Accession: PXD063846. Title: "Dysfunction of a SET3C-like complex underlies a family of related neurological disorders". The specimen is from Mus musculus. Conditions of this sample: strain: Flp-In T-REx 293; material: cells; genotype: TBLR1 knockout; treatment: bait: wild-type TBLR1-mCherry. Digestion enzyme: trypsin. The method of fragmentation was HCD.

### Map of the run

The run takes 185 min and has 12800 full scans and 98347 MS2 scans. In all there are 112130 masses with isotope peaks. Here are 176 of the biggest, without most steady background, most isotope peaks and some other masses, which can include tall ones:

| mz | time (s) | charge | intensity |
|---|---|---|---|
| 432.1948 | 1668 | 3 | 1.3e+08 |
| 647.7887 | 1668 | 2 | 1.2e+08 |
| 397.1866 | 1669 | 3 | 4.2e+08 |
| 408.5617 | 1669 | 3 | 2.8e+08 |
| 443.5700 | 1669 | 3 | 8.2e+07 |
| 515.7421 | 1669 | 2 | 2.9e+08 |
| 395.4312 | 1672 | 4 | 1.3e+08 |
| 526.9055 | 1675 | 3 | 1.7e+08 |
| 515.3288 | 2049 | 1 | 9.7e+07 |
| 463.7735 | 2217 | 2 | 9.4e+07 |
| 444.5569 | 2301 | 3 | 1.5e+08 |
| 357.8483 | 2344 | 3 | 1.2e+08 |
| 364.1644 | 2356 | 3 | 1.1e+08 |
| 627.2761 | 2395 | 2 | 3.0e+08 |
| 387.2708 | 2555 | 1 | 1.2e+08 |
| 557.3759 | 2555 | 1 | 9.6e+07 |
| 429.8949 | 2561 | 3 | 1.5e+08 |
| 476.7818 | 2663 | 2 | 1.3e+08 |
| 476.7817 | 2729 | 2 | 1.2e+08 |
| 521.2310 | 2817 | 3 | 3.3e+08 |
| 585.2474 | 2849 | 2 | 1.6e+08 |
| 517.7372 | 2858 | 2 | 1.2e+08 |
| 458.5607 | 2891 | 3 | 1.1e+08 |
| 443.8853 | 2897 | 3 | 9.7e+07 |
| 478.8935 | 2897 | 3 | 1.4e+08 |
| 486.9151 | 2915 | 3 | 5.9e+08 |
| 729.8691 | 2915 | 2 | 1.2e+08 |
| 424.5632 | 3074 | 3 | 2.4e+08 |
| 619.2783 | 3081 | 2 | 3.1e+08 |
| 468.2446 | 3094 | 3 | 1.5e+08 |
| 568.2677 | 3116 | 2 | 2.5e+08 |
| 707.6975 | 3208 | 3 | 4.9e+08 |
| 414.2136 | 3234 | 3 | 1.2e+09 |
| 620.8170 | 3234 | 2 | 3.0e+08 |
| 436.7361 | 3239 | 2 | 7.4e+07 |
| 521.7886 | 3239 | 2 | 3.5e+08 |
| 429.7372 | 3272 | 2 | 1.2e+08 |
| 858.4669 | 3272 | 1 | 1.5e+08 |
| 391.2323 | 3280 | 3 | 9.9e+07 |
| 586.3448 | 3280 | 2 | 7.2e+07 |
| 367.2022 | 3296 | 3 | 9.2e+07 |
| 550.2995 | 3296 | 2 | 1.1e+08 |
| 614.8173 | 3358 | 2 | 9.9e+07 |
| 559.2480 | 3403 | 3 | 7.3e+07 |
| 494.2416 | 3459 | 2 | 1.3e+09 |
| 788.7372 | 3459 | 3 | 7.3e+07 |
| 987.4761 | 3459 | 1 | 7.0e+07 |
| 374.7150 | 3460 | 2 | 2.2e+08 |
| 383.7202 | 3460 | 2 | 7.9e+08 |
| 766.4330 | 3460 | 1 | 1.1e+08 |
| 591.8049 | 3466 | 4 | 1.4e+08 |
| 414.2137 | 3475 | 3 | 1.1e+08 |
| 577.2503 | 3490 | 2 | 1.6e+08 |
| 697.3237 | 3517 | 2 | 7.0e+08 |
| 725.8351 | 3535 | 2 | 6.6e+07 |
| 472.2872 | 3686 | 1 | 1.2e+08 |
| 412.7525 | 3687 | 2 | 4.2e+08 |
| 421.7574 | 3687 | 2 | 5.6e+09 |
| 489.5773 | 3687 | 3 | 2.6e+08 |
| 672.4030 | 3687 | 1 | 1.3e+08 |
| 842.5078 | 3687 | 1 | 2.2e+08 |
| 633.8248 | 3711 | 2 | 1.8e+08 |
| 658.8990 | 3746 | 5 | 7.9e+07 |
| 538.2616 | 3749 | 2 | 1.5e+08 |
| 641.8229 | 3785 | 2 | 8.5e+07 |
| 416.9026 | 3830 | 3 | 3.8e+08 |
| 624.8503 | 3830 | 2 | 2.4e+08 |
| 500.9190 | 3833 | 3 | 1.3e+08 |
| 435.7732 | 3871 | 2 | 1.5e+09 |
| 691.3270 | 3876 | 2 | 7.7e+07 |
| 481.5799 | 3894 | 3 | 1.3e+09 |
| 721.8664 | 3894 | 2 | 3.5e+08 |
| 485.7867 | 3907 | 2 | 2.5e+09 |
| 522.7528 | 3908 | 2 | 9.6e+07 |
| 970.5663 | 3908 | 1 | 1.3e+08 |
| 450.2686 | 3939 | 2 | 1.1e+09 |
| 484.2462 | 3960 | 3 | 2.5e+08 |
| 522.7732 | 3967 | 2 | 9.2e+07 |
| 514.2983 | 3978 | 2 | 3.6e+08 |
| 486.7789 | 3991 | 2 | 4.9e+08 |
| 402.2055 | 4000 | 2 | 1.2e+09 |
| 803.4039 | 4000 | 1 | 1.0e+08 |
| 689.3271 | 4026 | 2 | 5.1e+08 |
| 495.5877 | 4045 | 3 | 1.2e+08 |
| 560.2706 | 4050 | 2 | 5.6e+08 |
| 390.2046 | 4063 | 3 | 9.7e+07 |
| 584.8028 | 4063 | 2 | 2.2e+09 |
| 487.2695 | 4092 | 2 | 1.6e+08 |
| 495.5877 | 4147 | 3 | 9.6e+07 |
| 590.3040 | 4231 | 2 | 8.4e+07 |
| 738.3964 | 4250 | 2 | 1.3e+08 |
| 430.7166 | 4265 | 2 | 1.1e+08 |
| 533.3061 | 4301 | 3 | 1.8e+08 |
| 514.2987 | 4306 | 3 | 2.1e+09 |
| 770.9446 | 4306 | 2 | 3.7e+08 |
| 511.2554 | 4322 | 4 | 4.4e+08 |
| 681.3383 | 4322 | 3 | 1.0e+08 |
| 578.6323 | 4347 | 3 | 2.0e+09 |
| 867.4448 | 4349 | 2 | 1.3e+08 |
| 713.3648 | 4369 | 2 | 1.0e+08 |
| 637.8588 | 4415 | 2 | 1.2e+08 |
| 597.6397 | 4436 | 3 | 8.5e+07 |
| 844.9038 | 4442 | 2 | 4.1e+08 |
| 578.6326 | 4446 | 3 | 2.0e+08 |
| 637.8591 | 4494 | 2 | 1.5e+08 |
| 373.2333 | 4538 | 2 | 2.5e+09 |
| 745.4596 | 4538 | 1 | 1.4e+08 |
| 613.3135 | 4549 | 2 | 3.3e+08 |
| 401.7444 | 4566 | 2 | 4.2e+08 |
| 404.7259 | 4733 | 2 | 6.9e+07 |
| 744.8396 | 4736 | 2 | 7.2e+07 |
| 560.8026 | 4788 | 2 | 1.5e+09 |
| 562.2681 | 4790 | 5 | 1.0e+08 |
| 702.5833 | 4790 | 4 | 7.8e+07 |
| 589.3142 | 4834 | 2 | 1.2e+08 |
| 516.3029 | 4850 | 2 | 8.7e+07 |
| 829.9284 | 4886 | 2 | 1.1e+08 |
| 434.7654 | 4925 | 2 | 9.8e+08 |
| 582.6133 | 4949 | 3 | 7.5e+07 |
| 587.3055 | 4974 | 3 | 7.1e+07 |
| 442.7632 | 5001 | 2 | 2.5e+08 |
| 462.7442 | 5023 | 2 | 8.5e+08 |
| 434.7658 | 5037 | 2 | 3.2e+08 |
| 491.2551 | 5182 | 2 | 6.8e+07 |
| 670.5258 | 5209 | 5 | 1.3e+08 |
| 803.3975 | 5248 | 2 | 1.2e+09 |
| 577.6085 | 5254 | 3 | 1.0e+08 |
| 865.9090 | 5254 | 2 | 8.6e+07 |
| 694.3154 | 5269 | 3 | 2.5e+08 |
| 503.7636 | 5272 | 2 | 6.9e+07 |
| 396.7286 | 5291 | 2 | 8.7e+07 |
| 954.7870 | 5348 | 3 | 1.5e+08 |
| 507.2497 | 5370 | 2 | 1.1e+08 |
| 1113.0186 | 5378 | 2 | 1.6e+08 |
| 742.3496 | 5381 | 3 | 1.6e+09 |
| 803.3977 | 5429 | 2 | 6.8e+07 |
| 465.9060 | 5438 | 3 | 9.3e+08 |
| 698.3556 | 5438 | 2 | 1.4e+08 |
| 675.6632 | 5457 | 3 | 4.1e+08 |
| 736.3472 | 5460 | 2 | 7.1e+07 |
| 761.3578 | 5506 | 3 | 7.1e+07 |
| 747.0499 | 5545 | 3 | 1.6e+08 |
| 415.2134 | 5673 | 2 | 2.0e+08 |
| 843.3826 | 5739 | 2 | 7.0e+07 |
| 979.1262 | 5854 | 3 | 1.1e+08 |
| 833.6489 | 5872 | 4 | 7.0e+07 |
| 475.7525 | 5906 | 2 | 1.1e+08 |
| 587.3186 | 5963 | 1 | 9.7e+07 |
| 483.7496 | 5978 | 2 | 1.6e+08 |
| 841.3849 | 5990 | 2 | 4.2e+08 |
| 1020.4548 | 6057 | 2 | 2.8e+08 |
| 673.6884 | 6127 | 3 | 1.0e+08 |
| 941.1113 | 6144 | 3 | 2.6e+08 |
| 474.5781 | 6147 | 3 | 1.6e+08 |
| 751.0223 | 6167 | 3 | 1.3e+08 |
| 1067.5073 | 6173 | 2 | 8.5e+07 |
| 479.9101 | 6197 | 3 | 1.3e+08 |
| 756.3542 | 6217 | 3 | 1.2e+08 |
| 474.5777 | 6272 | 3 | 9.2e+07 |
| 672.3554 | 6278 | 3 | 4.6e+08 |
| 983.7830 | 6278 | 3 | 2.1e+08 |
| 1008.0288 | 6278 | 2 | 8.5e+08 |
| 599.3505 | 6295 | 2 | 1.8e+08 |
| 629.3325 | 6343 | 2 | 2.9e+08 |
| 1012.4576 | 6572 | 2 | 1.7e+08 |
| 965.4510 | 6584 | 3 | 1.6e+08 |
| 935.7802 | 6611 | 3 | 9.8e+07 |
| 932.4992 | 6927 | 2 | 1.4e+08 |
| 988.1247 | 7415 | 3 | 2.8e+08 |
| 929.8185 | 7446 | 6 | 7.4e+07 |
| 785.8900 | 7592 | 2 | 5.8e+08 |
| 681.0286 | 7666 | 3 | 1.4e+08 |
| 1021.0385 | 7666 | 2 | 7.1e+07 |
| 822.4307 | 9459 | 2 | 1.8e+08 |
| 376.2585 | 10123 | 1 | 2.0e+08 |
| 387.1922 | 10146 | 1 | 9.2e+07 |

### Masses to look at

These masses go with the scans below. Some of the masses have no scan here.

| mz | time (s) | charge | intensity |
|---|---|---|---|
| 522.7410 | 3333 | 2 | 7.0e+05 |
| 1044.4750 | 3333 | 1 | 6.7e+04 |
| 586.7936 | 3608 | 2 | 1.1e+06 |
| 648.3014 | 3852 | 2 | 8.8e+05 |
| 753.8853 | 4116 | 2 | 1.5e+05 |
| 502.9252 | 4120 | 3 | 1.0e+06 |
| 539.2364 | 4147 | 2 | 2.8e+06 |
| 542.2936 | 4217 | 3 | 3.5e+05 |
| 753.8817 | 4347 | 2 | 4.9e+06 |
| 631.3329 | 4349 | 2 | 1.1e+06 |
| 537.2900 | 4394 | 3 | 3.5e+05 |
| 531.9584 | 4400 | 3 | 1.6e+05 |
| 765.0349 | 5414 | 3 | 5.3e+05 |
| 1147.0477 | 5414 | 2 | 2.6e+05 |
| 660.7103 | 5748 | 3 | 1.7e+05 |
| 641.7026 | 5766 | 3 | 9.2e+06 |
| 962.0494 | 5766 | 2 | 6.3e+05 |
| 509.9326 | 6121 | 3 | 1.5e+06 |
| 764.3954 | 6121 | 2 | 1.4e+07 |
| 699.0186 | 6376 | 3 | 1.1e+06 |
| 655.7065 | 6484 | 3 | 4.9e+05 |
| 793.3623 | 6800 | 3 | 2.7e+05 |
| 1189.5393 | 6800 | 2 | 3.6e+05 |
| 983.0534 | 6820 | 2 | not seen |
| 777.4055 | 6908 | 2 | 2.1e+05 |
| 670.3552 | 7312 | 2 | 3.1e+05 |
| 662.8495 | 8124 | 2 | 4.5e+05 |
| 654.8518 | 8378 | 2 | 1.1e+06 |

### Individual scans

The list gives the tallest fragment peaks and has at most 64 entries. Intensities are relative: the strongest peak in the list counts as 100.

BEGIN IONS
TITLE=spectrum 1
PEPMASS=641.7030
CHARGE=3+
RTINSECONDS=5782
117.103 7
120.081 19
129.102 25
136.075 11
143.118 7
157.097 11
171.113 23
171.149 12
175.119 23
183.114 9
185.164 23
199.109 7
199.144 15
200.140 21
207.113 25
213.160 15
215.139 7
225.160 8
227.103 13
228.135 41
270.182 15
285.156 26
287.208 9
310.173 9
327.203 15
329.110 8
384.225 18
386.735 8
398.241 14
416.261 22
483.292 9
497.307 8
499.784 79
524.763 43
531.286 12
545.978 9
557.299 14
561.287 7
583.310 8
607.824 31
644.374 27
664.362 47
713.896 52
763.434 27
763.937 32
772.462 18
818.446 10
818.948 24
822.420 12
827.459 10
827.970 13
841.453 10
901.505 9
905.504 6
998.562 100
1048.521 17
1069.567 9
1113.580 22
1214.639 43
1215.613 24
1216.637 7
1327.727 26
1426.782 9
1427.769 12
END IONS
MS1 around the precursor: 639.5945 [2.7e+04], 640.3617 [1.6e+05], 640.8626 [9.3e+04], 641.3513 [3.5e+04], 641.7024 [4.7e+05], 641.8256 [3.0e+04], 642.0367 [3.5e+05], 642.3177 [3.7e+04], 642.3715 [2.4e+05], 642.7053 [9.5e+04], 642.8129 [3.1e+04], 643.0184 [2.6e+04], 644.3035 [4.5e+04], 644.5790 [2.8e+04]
Ranked matches:
* LGVQVVITDPEKLDQIR	almost certain
Ion assignments:
y8: 998.562
y8^2+: 499.784
y12^2+: 713.896
y11^2+: 664.362
y10: 1214.639
internal VQ: 228.135
y13^2+ isotope: 763.937
y10^2+: 607.824
y13^2+: 763.434
y5: 644.374
y11: 1327.727
internal GVQ: 285.156
internal GV-CO: 129.102
y14-NH3^2+: 818.948
internal VI-CO: 185.164
y1: 175.119
b2: 171.113
y3: 416.261
y9: 1113.580
internal VQ-CO: 200.140
internal GVQV: 384.225
y6: 772.462
internal VQV: 327.203
internal VV: 199.144
internal VI: 213.160
b3: 270.182
y9^2+: 557.299
b4: 398.241
internal PE: 227.103
y4: 531.286
internal VV-CO: 171.149
internal GV: 157.097
b15^2+: 818.446
y14^2+: 827.459
y12: 1426.782
y7: 901.505
y6^2+: 386.735
b5: 497.307
internal PEKLD: 583.310
internal PE-CO: 199.109
internal IT: 215.139
a2: 143.118
y16^2+: 905.504

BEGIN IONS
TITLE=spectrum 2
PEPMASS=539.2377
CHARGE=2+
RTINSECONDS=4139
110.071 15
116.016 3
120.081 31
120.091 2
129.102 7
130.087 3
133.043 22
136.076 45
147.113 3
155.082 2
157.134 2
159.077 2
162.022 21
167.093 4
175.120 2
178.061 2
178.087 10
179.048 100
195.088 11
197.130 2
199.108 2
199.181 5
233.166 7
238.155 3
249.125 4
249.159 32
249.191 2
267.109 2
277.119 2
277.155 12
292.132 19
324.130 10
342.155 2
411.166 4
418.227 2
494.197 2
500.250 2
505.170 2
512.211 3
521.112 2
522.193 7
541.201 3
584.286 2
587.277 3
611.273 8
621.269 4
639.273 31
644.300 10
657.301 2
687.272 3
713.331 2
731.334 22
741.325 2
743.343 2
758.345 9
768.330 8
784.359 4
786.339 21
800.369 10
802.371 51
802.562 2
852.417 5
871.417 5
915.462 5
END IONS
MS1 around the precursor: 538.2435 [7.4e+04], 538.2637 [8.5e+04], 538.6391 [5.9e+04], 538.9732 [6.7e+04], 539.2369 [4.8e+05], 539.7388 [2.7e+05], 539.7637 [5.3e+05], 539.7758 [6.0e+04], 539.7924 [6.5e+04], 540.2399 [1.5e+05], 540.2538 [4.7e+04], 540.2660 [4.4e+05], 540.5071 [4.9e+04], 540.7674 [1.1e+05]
Ranked matches:
* GHESEVFIC(+57.02)	almost certain
Ion assignments:
y1: 179.048
b6: 639.273
imm(F): 120.081
imm(C(cam)): 133.043
b7: 786.339
y2: 292.132
imm(H): 110.071
b2: 195.088
b3: 324.130
a7: 758.345
b7-H2O: 768.330
a6: 611.273
b5-H2O: 522.193
b4: 411.166
a2: 167.093
internal HE: 267.109

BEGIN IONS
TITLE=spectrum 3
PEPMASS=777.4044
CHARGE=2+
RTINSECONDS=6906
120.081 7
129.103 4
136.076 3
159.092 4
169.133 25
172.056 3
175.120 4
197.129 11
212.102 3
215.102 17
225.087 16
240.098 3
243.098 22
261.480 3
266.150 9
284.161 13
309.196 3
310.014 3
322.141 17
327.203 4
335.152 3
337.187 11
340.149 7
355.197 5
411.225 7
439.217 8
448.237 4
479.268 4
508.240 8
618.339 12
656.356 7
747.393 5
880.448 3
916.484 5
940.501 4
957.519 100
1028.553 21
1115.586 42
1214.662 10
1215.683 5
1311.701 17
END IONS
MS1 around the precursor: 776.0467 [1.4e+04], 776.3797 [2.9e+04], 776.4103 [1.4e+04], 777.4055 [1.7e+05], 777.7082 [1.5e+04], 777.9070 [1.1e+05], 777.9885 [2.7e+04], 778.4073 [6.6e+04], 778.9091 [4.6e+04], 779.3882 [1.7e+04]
Ranked matches:
* (+26.02)-ESPVSAPLEGLIC(+57.02)R	highly likely
Ion assignments:
y8: 957.519
y10: 1115.586
internal PV-CO: 169.133
b2: 243.098
y9: 1028.553
a2: 215.102
b3-H2O: 322.141
y12: 1311.701
b2-H2O: 225.087
internal SPV: 284.161
y5: 618.339
internal PV: 197.129
y11: 1214.662
internal SPV-H2O: 266.150
b5-H2O: 508.240
b4: 439.217
y12^2+: 656.356
a4: 411.225
b3: 340.149
internal PVSA: 355.197
y6: 747.393
y3: 448.237
y1: 175.120
y8^2+: 479.268
y8-NH3: 940.501
y2: 335.152

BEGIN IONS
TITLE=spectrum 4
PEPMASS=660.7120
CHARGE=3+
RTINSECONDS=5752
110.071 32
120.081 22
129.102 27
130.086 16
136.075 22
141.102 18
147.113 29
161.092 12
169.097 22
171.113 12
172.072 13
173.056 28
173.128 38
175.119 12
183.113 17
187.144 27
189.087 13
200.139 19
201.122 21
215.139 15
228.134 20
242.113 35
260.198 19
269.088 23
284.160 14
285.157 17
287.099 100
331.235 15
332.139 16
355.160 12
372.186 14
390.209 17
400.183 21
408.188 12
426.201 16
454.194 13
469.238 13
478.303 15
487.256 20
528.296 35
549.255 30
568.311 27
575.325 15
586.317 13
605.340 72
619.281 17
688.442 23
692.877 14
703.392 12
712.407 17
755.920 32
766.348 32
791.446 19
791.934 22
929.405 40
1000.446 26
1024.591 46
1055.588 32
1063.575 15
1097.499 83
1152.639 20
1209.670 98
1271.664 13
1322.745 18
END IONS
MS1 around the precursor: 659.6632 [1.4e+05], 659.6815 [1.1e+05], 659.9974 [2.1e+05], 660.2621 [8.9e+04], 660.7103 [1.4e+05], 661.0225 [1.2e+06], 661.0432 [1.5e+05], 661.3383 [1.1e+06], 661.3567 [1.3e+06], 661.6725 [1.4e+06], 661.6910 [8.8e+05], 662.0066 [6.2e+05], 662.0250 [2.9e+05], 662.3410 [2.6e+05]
Ranked matches:
* LGVQVVITDPEK(+57.02)LDQIR	less likely
* LGVQVVITDPEKLD(+57.02)QIR	less likely
* LGVQVVITDPE(+57.02)KLDQIR	less likely
The doubt is over which residue is modified.
Ion assignments for the first candidate:
y8^2+: 528.296
y8: 1055.588
y13^2+: 791.934
y11^2+: 692.877
y10: 1271.664
y1: 175.119
b2: 171.113

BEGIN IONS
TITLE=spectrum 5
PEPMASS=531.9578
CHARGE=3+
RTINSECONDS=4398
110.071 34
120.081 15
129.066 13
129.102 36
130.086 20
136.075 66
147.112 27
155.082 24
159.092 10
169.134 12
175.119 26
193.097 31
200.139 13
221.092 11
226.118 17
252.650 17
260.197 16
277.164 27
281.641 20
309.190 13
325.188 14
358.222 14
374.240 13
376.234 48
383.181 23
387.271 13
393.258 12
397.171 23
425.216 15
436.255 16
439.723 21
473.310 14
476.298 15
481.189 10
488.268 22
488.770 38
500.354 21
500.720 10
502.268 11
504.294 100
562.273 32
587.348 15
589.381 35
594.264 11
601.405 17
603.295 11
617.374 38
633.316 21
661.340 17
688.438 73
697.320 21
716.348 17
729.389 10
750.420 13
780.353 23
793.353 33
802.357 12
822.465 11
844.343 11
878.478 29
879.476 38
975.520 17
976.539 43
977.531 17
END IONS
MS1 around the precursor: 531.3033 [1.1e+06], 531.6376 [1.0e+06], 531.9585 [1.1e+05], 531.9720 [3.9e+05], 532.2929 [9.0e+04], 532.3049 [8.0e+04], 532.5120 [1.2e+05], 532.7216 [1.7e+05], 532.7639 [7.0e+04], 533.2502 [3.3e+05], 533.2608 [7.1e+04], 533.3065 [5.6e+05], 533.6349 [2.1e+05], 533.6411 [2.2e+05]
Ranked matches:
* (+26.02)-HEKEDGAISTIVLR	less likely
Ion assignments:
y6: 688.438
imm(H): 110.071
b7: 793.353
y1: 175.119
b7^2+: 397.171
y4: 500.354
y5: 601.405
y3: 387.271

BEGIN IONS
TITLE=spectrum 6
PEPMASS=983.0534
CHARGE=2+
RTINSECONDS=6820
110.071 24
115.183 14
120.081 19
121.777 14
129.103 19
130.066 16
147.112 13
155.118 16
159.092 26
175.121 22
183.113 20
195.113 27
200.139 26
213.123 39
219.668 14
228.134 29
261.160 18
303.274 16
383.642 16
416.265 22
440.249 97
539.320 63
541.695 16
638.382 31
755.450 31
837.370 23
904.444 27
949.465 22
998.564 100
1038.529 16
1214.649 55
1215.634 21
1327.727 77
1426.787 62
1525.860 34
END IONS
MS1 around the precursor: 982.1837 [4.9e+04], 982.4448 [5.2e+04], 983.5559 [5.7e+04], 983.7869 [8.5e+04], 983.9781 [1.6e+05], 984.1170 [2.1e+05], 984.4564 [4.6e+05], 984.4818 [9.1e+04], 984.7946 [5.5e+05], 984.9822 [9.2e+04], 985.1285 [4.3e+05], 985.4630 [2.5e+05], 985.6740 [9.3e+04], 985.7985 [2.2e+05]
Against scan 1, this peptide measures about 42.01 Da heavier. Recurring here: scan 1's y1, y3, y8, y10, y11 and y12. Shifted by that mass: scan 1's b2 to 213.123, b4 to 440.249, b5 to 539.320.
Ranked matches:
* (+42.01)-LGVQVVITDPEKLDQIR	highly likely
Ion assignments:
y8: 998.564
b4: 440.249
y11: 1327.727
b5: 539.320
y12: 1426.787
y10: 1214.649
b2: 213.123
y13: 1525.860
b6: 638.382
y6-NH3: 755.450
internal VQ: 228.134
b2-H2O: 195.113
internal VQ-CO: 200.139
y3: 416.265
y1: 175.121

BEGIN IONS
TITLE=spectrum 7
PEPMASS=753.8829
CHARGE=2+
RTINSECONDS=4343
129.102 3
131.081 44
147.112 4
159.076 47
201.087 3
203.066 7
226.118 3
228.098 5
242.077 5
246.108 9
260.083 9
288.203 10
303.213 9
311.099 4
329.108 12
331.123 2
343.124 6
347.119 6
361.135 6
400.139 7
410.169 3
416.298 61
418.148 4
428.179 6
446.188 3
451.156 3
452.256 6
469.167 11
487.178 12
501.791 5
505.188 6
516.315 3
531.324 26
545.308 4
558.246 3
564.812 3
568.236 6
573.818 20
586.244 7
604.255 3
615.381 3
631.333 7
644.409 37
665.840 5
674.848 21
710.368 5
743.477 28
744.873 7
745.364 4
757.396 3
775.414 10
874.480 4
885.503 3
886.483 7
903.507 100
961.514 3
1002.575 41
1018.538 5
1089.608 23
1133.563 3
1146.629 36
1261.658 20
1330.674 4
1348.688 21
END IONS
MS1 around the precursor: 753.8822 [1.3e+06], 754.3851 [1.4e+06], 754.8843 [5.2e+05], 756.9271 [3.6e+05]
Ranked matches:
* SASDGSVC(+57.02)VLDLRK	almost certain
Ion assignments:
y7: 903.507
y3: 416.298
b2: 159.076
a2: 131.081
y8: 1002.575
y5: 644.409
y10: 1146.629
y6: 743.477
y4: 531.324
y9: 1089.608
y12: 1348.688
y12^2+: 674.848
y11: 1261.658
y10^2+: 573.818
b6-H2O: 487.178
y2: 303.213
b3: 246.108
p-H2O^2+: 744.873
y11^2+: 631.333
b7-H2O: 586.244
internal SD: 203.066
y7-NH3: 886.483
internal SDGS: 347.119
b4-H2O: 343.124
b4: 361.135
y7^2+: 452.256
b6: 505.188
y8^2+: 501.791
y13^2+: 710.368
b3-H2O: 228.098
y12-H2O^2+: 665.840
y1: 147.112
y12-H2O: 1330.674
p-NH3^2+: 745.364
y9^2+: 545.308
y7-H2O: 885.503
b7: 604.255
y1-H2O: 129.102
y10-H2O^2+: 564.812
internal ASDG: 331.123

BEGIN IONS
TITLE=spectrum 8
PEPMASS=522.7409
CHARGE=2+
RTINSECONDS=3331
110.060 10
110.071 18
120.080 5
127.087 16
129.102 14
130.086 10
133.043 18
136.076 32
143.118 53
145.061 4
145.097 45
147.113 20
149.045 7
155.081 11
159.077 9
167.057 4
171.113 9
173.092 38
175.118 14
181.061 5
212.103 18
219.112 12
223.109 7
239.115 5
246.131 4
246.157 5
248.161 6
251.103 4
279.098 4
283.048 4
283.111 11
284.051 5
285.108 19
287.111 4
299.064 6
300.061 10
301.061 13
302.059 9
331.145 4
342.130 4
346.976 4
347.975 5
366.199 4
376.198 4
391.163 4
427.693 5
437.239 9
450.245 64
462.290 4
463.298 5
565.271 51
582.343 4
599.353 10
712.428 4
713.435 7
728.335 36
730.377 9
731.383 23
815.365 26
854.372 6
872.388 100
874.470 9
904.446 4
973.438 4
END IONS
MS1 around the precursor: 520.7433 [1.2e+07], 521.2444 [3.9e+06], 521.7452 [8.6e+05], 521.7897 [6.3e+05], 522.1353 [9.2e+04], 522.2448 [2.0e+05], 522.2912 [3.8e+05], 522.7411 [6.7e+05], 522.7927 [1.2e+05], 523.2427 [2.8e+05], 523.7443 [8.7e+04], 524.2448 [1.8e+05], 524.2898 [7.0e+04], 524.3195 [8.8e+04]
Ranked matches:
* ATGSYDGFAR	almost certain
Ion assignments:
y8: 872.388
y4: 450.245
y5: 565.271
a2: 145.097
b2: 173.092
y6: 728.335
imm(Y): 136.076
y7: 815.365
b3-H2O: 212.103
y1: 175.118
internal FA: 219.112
b2-H2O: 155.081
internal TG: 159.077
internal SY-CO: 223.109
y8-H2O: 854.372
y2: 246.157
imm(F): 120.080
y8-H2O^2+: 427.693
internal SY: 251.103
internal GS: 145.061
y9: 973.438
internal YD: 279.098
y3-NH3: 376.198
internal DGFA: 391.163

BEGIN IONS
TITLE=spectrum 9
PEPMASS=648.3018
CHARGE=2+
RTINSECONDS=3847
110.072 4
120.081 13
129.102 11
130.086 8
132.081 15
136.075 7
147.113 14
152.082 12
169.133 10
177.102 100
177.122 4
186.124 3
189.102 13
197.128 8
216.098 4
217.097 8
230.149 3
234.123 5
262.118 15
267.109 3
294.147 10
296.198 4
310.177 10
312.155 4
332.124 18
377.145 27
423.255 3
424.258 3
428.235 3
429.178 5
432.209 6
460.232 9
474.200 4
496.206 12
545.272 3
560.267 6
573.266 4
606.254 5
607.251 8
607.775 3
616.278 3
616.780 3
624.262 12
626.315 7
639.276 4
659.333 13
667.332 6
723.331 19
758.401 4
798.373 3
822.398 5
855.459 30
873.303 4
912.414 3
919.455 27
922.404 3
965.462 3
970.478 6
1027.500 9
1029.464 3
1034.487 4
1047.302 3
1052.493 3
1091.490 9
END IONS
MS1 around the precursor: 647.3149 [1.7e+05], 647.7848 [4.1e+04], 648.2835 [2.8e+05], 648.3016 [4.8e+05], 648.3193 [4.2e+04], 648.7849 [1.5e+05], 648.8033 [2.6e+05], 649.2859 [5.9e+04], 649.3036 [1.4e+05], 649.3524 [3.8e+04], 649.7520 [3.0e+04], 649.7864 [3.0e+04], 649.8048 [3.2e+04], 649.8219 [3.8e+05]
Ranked matches:
* FNDPVVQSDM(+15.99)K	almost certain
Ion assignments:
y8-CH4SO: 855.459
y8: 919.455
b3: 377.145
y6: 723.331
b2: 262.118
y1: 147.113
imm(F): 120.081
y6-CH4SO: 659.333
y5: 624.262
y4: 496.206
y1-H2O: 129.102
y2: 294.147
y8^2+: 460.232
y1-NH3: 130.086
internal PVVQSD: 626.315
y5-CH4SO: 560.267
y4-CH4SO: 432.209
y9-CH4SO: 970.478
a2: 234.123
y7: 822.398
y5-H2O: 606.254
y9: 1034.487
internal PVV: 296.198
b4: 474.200
b5: 573.266
y7-CH4SO: 758.401
internal DPV: 312.155
y2-CH4SO: 230.149
y8-CH4SO^2+: 428.235
a5: 545.272

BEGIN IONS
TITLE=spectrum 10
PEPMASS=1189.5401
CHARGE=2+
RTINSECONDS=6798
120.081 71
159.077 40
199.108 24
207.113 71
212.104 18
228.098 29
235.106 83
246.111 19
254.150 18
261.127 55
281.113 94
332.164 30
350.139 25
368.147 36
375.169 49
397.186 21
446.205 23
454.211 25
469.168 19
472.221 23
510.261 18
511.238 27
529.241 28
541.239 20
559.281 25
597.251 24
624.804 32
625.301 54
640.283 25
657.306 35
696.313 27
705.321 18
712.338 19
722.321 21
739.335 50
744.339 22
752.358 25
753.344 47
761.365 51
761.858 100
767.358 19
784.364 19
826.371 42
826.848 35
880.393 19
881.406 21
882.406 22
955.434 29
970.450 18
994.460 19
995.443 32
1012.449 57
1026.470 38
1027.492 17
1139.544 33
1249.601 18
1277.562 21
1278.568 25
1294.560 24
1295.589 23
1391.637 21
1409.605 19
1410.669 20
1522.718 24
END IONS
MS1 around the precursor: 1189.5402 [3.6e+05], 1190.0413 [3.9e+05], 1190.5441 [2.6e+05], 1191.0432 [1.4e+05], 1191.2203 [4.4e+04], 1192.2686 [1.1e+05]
Ranked matches:
* WSPTGPGTNNPNANLM(+15.99)LASASFD	highly likely
Ion assignments:
y2: 281.113
imm(F): 120.081
b10: 1012.449
internal NLM(+15.99): 375.169
y3: 368.147
internal PNANLM(+15.99): 657.306
internal M(+15.99)LA: 332.164
internal SAS-H2O: 228.098
b5: 529.241
b5-H2O: 511.238
b4-H2O: 454.211
b13-NH3 isotope: 1278.568
y3-H2O: 350.139
y6: 597.251
b4: 472.221
internal ANLM(+15.99): 446.205
b13-NH3: 1277.562
internal NPNA: 397.186
internal SAS: 246.111
b8: 784.364
b9-H2O: 880.393
internal GPG: 212.104
y9: 970.450

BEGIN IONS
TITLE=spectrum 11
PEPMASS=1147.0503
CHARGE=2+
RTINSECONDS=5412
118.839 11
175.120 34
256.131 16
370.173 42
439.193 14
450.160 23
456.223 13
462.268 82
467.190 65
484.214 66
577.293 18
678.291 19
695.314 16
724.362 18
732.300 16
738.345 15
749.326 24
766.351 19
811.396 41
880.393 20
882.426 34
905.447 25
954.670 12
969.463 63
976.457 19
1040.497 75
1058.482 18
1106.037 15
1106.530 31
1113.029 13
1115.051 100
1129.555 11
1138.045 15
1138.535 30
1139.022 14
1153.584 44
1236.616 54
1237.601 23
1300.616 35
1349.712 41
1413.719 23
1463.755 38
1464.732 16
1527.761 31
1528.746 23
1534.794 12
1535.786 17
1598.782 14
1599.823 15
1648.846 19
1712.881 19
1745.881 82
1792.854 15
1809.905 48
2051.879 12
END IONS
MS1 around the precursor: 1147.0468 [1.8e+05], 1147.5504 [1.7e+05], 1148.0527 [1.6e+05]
Ranked matches:
* PGTNNPNANLM(+15.99)LASASFDSTVR	almost certain
Ion assignments:
p-CH4SO^2+: 1115.051
y17-CH4SO: 1745.881
y4: 462.268
y10: 1040.497
b5: 484.214
b5-NH3: 467.190
y9: 969.463
y17: 1809.905
y11: 1153.584
b4: 370.173
y13-CH4SO: 1349.712
y7: 811.396
y14-CH4SO: 1463.755
y12: 1300.616
y1: 175.120
y8: 882.426
y14: 1527.761
p-NH3^2+: 1138.535
y17^2+: 905.447
b8-NH3: 749.326
y13: 1413.719
b9: 880.393
b10-NH3: 976.457
b7-NH3: 678.291
b8: 766.351
y6: 724.362
y5: 577.293
y15-CH4SO isotope: 1535.786
b7: 695.314
b3: 256.131
y17-NH3: 1792.854
p-H2O^2+: 1138.045
y15: 1598.782
a5: 456.223
y15-CH4SO: 1534.794

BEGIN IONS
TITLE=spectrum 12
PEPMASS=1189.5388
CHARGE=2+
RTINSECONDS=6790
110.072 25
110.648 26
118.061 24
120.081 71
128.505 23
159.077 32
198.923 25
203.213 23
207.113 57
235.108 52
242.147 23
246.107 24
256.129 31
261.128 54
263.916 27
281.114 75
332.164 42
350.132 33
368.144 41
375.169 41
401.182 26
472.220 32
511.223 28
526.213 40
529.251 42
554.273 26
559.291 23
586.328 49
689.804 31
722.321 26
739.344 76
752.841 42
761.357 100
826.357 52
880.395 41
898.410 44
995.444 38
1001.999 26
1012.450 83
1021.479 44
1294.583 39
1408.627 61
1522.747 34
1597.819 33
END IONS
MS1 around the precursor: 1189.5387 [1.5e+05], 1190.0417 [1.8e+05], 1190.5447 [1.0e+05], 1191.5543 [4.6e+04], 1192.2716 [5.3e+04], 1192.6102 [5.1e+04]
The same precursor as scan 10 and at about the same time. Shared peaks include scan 10's b4, b10, y2 and y3.
Ranked matches:
* WSPTGPGTNNPNANLM(+15.99)LASASFD	highly likely
Ion assignments:
b10: 1012.450
y2: 281.114
imm(F): 120.081
b14: 1408.627
b9: 898.410
internal M(+15.99)LA: 332.164
internal NLM(+15.99): 375.169
b9-H2O: 880.395
y3: 368.144
y5: 526.213
b13: 1294.583
y3-H2O: 350.132
b4: 472.220
internal PTG: 256.129
internal SAS: 246.107

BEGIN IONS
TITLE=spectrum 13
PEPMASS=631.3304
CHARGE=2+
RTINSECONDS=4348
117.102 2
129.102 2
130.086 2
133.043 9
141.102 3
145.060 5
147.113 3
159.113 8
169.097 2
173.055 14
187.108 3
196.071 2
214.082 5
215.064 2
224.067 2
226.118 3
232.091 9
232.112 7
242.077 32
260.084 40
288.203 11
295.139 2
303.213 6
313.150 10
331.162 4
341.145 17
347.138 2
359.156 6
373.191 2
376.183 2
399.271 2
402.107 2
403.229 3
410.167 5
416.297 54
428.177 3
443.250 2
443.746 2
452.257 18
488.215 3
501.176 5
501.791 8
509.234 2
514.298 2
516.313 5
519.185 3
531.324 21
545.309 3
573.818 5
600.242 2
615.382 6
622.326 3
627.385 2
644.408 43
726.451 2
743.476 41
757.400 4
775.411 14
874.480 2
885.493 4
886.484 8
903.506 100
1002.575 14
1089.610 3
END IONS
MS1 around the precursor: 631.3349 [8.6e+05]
Compared with scan 7, the neutral mass is about 245.10 Da lighter. The two peak together, so the shorter may have broken off the longer in the ion source. The peaks in common include scan 7's y6, y7, y7^2+, y8, y8^2+, y9, y9^2+ and y10^2+. Moved by the same mass: that scan's b6 to 260.084 (b3 here), b7 to 359.156 (b4 here).
Ranked matches:
* DGSVC(+57.02)VLDLRK	almost certain
Ion assignments:
y7: 903.506
y3: 416.297
y5: 644.408
y6: 743.476
b3: 260.084
b3-H2O: 242.077
y4: 531.324
y7^2+: 452.257
b4-H2O: 341.145
b2: 173.055
y8: 1002.575
a3: 232.091
imm(C(cam)): 133.043
internal SV-CO: 159.113
y8^2+: 501.791
y7-NH3: 886.484
b4: 359.156
y2: 303.213
y10^2+: 573.818
b5-H2O: 501.176
a2: 145.060
a4: 331.162
y7-H2O: 885.493
b5: 519.185
y9^2+: 545.309
y9: 1089.610
internal C(+57.02)VLD: 488.215
internal SV: 187.108
p-H2O^2+: 622.326
y1: 147.113
y5-NH3: 627.385
internal SVC(+57.02): 347.138
y7-NH3^2+: 443.746
y3-NH3: 399.271
y1-NH3: 130.086
internal SV-H2O: 169.097
y4-NH3: 514.298
y1-H2O: 129.102
y7-H2O^2+: 443.250
y6-NH3: 726.451
b6-H2O: 600.242
internal C(+57.02)VL: 373.191

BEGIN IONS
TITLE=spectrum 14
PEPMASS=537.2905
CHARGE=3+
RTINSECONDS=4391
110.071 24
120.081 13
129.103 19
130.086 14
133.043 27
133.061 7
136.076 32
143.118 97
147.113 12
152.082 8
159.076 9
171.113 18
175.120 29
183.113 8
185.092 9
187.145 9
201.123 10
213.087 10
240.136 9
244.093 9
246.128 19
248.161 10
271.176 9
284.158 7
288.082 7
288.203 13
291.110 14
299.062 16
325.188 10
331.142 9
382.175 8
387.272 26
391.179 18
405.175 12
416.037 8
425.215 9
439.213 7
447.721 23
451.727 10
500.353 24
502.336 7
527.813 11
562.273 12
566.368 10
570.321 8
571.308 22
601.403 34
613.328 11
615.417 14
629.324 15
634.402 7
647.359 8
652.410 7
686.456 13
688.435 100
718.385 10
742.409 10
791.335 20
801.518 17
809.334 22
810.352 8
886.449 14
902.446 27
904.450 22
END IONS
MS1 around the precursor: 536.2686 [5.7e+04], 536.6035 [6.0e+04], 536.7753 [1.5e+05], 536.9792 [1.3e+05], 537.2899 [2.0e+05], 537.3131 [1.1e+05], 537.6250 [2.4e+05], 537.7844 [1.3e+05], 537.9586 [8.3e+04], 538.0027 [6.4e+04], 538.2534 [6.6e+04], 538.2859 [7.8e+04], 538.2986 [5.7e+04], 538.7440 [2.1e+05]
Ranked matches:
* (+42.01)-HEKEDGAISTIVLR	highly likely
Ion assignments:
y6: 688.435
y5: 601.403
y1: 175.120
y3: 387.272
imm(H): 110.071
y4: 500.353
b7: 809.334
b7-H2O: 791.335
y7: 801.518
b2-H2O: 291.110
y2: 288.203
b7^2+: 405.175
y2-NH3: 271.176
internal DGA: 244.093
a1: 152.082

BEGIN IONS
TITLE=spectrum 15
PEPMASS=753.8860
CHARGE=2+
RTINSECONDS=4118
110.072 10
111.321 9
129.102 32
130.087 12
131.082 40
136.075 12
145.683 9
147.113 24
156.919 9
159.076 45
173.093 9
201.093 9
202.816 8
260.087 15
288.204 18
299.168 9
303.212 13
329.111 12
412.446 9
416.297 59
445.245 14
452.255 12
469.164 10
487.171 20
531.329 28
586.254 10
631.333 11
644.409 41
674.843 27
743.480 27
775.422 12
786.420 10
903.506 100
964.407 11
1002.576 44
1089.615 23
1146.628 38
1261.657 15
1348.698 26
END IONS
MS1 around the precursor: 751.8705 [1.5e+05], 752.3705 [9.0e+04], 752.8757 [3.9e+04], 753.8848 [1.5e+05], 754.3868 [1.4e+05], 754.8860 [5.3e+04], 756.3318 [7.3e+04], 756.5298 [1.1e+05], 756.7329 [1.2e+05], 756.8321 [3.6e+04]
The same precursor as scan 7, but 4 min earlier. Recurring here: scan 7's y7^2+, y8, y9, y10, y11, y11^2+, y12 and y12^2+.
Ranked matches:
* SASDGSVC(+57.02)VLDLRK	almost certain
Ion assignments:
y7: 903.506
y3: 416.297
b2: 159.076
y8: 1002.576
y5: 644.409
a2: 131.082
y10: 1146.628
y1-H2O: 129.102
y4: 531.329
y6: 743.480
y12^2+: 674.843
y12: 1348.698
y1: 147.113
y9: 1089.615
b6-H2O: 487.171
y11: 1261.657
internal SDG: 260.087
y2: 303.212
y7^2+: 452.255
y1-NH3: 130.087
y11^2+: 631.333
b7-H2O: 586.254

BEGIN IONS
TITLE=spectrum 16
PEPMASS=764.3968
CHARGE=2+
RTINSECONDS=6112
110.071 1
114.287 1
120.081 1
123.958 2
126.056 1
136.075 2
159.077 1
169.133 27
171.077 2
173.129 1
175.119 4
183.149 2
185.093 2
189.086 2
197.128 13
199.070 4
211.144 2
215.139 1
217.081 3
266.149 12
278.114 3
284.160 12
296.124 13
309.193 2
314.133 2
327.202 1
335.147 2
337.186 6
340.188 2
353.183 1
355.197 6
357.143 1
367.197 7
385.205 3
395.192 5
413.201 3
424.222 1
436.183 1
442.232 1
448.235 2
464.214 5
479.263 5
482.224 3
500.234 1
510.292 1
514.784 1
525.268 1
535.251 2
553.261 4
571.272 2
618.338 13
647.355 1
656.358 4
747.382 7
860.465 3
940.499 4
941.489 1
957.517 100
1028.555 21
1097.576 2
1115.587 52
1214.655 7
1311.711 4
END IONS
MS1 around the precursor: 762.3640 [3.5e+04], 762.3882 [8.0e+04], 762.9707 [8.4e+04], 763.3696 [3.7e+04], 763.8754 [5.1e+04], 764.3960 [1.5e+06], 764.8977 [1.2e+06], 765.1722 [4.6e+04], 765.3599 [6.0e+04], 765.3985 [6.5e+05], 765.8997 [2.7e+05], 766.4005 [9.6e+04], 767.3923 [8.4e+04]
Against scan 3, this peptide measures about 26.02 Da lighter. Recurring here: that scan's y6, y8, y8^2+, y9, y10, y11, y12 and y12^2+. Moved by the same mass: scan 3's b2 to 217.081, b3 to 314.133, b4 to 413.201.
Ranked matches:
* ESPVSAPLEGLIC(+57.02)R	almost certain
Ion assignments:
y8: 957.517
y10: 1115.587
internal PV-CO: 169.133
y9: 1028.555
y5: 618.338
internal PV: 197.128
b3-H2O: 296.124
internal SPV-H2O: 266.149
internal SPV: 284.160
y11: 1214.655
y6: 747.382
internal PVSA: 355.197
y8^2+: 479.263
b4-H2O: 395.192
b6-H2O: 553.261
y12^2+: 656.358
y12: 1311.711
y1: 175.119
b2-H2O: 199.070
y8-NH3: 940.499
y7: 860.465
b5-H2O: 482.224
b2: 217.081
a4: 385.205
b4: 413.201
y3: 448.235
b6: 571.272
y2: 335.147
y10-H2O: 1097.576
internal PL-CO: 183.149
a2: 189.086
b3: 314.133
internal PLE: 340.188
internal PL: 211.144
internal SP: 185.093
y12-H2O^2+: 647.355
internal PLEGL: 510.292
internal SA: 159.077
b5: 500.234
y9^2+: 514.784

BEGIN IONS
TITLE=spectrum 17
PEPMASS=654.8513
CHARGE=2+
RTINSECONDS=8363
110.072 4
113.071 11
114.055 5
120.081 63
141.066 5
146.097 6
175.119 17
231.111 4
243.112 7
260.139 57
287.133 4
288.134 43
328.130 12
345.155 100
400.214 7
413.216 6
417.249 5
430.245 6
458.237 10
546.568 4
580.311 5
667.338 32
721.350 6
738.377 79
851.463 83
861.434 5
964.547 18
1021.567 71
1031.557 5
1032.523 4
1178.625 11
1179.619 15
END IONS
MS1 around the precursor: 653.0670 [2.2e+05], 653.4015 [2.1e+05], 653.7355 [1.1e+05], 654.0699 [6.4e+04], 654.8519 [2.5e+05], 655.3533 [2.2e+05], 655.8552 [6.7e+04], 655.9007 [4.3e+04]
Ranked matches:
* (+26.02)-NFGLIASYLER	highly likely
Ion assignments:
b3: 345.155
y7: 851.463
y6: 738.377
y9: 1021.567
imm(F): 120.081
a2: 260.139
b2: 288.134
y5: 667.338
y8: 964.547
y1: 175.119
b3-NH3: 328.130
a1: 113.071
b4: 458.237
y3-NH3: 400.214
y6-NH3: 721.350
a4: 430.245
y4: 580.311
b1: 141.066
y3: 417.249
y2-NH3: 287.133

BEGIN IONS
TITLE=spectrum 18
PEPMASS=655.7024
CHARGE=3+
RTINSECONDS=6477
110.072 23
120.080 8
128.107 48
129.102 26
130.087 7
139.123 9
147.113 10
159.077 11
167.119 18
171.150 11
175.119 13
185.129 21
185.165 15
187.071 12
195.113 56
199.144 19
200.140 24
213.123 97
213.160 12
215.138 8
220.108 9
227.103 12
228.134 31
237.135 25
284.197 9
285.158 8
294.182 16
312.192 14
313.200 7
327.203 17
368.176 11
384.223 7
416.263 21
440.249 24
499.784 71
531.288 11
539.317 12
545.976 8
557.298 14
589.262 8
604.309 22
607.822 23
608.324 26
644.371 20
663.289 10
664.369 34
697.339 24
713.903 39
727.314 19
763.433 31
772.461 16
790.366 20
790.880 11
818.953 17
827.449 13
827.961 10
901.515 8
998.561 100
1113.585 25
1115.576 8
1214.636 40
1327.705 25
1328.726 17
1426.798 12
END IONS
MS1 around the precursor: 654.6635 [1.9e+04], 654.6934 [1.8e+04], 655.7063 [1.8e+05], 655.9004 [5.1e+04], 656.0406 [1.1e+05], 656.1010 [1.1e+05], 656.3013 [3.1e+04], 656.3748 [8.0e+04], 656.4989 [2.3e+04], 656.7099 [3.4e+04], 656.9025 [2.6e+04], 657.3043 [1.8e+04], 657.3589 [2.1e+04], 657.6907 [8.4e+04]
Same neutral mass as scan 6, at another charge, but 6 min earlier. Shared peaks include scan 6's b4, b5, y1, y3, y8, y10, y11 and y12.
Ranked matches:
* (+42.01)-LGVQVVITDPEKLDQIR	highly likely
Ion assignments:
y8: 998.561
b2: 213.123
y8^2+: 499.784
b2-H2O: 195.113
a1: 128.107
y10: 1214.636
y12^2+: 713.903
y11^2+: 664.369
internal VQ: 228.134
y13^2+: 763.433
y10^2+ isotope: 608.324
y11: 1327.705
y9: 1113.585
b4: 440.249
internal VQ-CO: 200.140
y10^2+: 607.822
a2: 185.129
y3: 416.263
y5: 644.371
internal VV: 199.144
internal VQV: 327.203
y14-NH3^2+: 818.953
y6: 772.461
b3-H2O: 294.182
internal VI-CO: 185.165
b3: 312.192
y9^2+: 557.298
y1: 175.119
b5: 539.317
internal PE: 227.103
internal VI: 213.160
y12: 1426.798
y4: 531.288
internal VV-CO: 171.150
a3: 284.197
internal IT: 215.138
y7: 901.515
internal GVQ: 285.158
internal GVQV: 384.223

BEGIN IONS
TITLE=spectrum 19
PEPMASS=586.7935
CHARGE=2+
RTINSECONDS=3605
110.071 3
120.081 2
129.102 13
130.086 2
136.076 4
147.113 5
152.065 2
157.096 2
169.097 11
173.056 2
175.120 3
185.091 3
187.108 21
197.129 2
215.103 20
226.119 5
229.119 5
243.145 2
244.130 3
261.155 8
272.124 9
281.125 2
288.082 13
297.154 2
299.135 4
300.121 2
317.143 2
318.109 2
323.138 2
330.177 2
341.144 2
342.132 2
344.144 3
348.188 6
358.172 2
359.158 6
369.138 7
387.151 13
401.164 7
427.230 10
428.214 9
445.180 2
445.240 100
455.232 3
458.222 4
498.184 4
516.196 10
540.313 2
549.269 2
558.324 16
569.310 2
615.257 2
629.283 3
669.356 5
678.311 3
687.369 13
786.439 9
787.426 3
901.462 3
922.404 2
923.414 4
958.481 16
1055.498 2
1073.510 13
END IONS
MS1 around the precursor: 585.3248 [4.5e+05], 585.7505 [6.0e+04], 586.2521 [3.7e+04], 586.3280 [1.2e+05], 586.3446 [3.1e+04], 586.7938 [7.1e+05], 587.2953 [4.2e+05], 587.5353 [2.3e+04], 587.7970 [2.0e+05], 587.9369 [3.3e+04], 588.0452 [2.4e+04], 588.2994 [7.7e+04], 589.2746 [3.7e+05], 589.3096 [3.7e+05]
Ranked matches:
* VDGDVEIPSNK	almost certain
Ion assignments:
y4: 445.240
a2: 187.108
b2: 215.103
y5: 558.324
y9: 958.481
b4: 387.151
internal DGD: 288.082
y1-H2O: 129.102
y10: 1073.510
y6: 687.369
y4-H2O: 427.230
y4-NH3: 428.214
b3: 272.124
y7: 786.439
y2: 261.155
b4-H2O: 369.138
internal GDVE: 401.164
a4: 359.158
y3: 348.188
y1: 147.113
y6-H2O: 669.356
internal VE: 229.119
internal PSN: 299.135
y8: 901.462
internal PS: 185.091
internal DVE: 344.144
a3: 244.130
y1-NH3: 130.086
y10-H2O: 1055.498
b6: 615.257
y3-H2O: 330.177
internal DG: 173.056
y2-H2O: 243.145
internal PSN-H2O: 281.125
y5-H2O: 540.313
internal PS-CO: 157.096

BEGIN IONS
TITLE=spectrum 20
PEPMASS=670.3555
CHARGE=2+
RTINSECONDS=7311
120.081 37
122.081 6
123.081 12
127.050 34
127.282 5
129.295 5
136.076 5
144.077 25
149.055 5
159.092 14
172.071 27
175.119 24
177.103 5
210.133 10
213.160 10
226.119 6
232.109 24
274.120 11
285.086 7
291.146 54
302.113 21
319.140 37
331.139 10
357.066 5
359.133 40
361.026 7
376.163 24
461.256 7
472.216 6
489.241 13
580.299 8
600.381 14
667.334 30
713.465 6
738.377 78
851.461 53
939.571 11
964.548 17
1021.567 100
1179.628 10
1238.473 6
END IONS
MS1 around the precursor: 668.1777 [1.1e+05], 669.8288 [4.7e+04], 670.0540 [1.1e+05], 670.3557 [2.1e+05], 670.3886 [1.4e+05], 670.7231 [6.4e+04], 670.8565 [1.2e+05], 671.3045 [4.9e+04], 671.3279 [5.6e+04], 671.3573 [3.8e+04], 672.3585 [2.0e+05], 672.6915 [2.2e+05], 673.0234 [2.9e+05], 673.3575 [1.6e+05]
Against scan 17, this peptide measures about 31.01 Da heavier. Shared peaks include scan 17's y1, y5, y6, y7, y8 and y9. Moved by the same mass: scan 17's b1 to 172.071, b2 to 319.140, b3 to 376.163, b4 to 489.241.
Ranked matches:
* (+57.02)-NFGLIASYLER	about even
Ion assignments:
y9: 1021.567
y6: 738.377
a2: 291.146
y7: 851.461
b3-NH3: 359.133
imm(F): 120.081
b2: 319.140
y5: 667.334
b1: 172.071
a1: 144.077
y1: 175.119
b3: 376.163
b2-NH3: 302.113
y8: 964.548
b4: 489.241
b4-NH3: 472.216
imm(Y): 136.076

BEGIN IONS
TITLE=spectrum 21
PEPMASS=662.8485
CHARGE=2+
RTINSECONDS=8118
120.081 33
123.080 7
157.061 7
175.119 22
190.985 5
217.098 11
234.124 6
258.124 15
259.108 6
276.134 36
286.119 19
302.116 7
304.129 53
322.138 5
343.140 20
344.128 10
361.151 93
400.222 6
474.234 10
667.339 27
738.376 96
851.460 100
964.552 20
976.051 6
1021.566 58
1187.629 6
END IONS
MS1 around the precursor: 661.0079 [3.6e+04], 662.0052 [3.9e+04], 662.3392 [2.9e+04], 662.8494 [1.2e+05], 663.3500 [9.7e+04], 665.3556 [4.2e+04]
Relative to scan 17, this peptide measures about 15.99 Da heavier. Shared peaks include that scan's y1, y5, y6, y7, y8 and y9. Moved by the same mass: scan 17's b1 to 157.061, b2 to 304.129, b3 to 361.151, b4 to 474.234.
Ranked matches:
* (+42.01)-NFGLIASYLER	highly likely
Ion assignments:
y7: 851.460
y6: 738.376
b3: 361.151
y9: 1021.566
b2: 304.129
a2: 276.134
imm(F): 120.081
y5: 667.339
y1: 175.119
y8: 964.552
b3-H2O: 343.140
b2-H2O: 286.119
b4: 474.234
b1: 157.061
y3-NH3: 400.222
internal ASY: 322.138

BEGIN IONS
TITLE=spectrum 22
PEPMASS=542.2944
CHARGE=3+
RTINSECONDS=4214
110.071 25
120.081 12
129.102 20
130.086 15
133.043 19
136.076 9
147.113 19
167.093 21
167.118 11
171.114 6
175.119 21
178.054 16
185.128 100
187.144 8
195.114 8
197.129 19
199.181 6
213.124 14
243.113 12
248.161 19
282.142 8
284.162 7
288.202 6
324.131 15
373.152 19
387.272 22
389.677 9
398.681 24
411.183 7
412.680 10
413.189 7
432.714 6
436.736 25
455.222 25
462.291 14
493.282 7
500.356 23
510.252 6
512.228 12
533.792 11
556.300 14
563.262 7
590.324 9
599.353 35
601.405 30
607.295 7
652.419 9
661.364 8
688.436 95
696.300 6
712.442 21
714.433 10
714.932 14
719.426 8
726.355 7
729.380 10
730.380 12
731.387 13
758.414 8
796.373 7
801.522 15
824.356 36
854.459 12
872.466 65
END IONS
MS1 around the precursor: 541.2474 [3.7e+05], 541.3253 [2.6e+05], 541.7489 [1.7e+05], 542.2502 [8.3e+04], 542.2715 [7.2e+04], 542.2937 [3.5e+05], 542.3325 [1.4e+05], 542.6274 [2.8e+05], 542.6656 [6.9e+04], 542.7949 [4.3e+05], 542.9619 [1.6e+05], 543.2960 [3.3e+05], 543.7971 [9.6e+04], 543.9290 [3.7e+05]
Ranked matches:
* (+57.02)-HEKEDGAISTIVLR	less likely
* H(+57.02)EKEDGAISTIVLR	less likely
* HE(+57.02)KEDGAISTIVLR	less likely
The doubt is over which residue is modified.
Ion assignments for the first candidate:
y6: 688.436
b7: 824.356
y5: 601.405
imm(H): 110.071
y4: 500.356
y3: 387.272
y1: 175.119
a1: 167.093
y7: 801.522
b2: 324.131
b7^2+: 412.680
b10^2+: 563.262
b5: 696.300
y2: 288.202

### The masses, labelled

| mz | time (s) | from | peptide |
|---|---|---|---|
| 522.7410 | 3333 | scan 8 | ATGSYDGFAR |
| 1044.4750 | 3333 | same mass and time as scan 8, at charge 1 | ATGSYDGFAR |
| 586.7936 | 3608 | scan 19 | VDGDVEIPSNK |
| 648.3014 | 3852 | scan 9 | FNDPVVQSDM(+15.99)K |
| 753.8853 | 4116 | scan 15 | SASDGSVC(+57.02)VLDLRK |
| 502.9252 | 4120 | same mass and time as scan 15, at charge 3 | SASDGSVC(+57.02)VLDLRK |
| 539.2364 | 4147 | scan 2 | GHESEVFIC(+57.02) |
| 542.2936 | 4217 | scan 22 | (+57.02)-HEKEDGAISTIVLR (only a guess) |
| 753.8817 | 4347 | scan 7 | SASDGSVC(+57.02)VLDLRK |
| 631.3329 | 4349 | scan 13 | DGSVC(+57.02)VLDLRK |
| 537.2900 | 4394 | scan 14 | (+42.01)-HEKEDGAISTIVLR |
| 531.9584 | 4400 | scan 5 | (+26.02)-HEKEDGAISTIVLR (only a guess) |
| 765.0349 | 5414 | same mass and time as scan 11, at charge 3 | PGTNNPNANLM(+15.99)LASASFDSTVR |
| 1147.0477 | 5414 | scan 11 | PGTNNPNANLM(+15.99)LASASFDSTVR |
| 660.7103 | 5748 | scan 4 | LGVQVVITDPEK(+57.02)LDQIR (only a guess) |
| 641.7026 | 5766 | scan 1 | LGVQVVITDPEKLDQIR |
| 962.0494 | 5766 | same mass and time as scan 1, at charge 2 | LGVQVVITDPEKLDQIR |
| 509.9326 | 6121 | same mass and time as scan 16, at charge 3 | ESPVSAPLEGLIC(+57.02)R |
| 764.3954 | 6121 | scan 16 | ESPVSAPLEGLIC(+57.02)R |
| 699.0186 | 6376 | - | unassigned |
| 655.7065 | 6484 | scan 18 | (+42.01)-LGVQVVITDPEKLDQIR |
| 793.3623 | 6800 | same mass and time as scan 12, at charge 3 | WSPTGPGTNNPNANLM(+15.99)LASASFD |
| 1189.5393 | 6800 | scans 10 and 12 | WSPTGPGTNNPNANLM(+15.99)LASASFD |
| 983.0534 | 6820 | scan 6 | (+42.01)-LGVQVVITDPEKLDQIR |
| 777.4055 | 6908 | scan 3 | (+26.02)-ESPVSAPLEGLIC(+57.02)R |
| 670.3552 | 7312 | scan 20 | (+57.02)-NFGLIASYLER (uncertain) |
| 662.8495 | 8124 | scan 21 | (+42.01)-NFGLIASYLER |
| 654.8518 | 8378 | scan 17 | (+26.02)-NFGLIASYLER |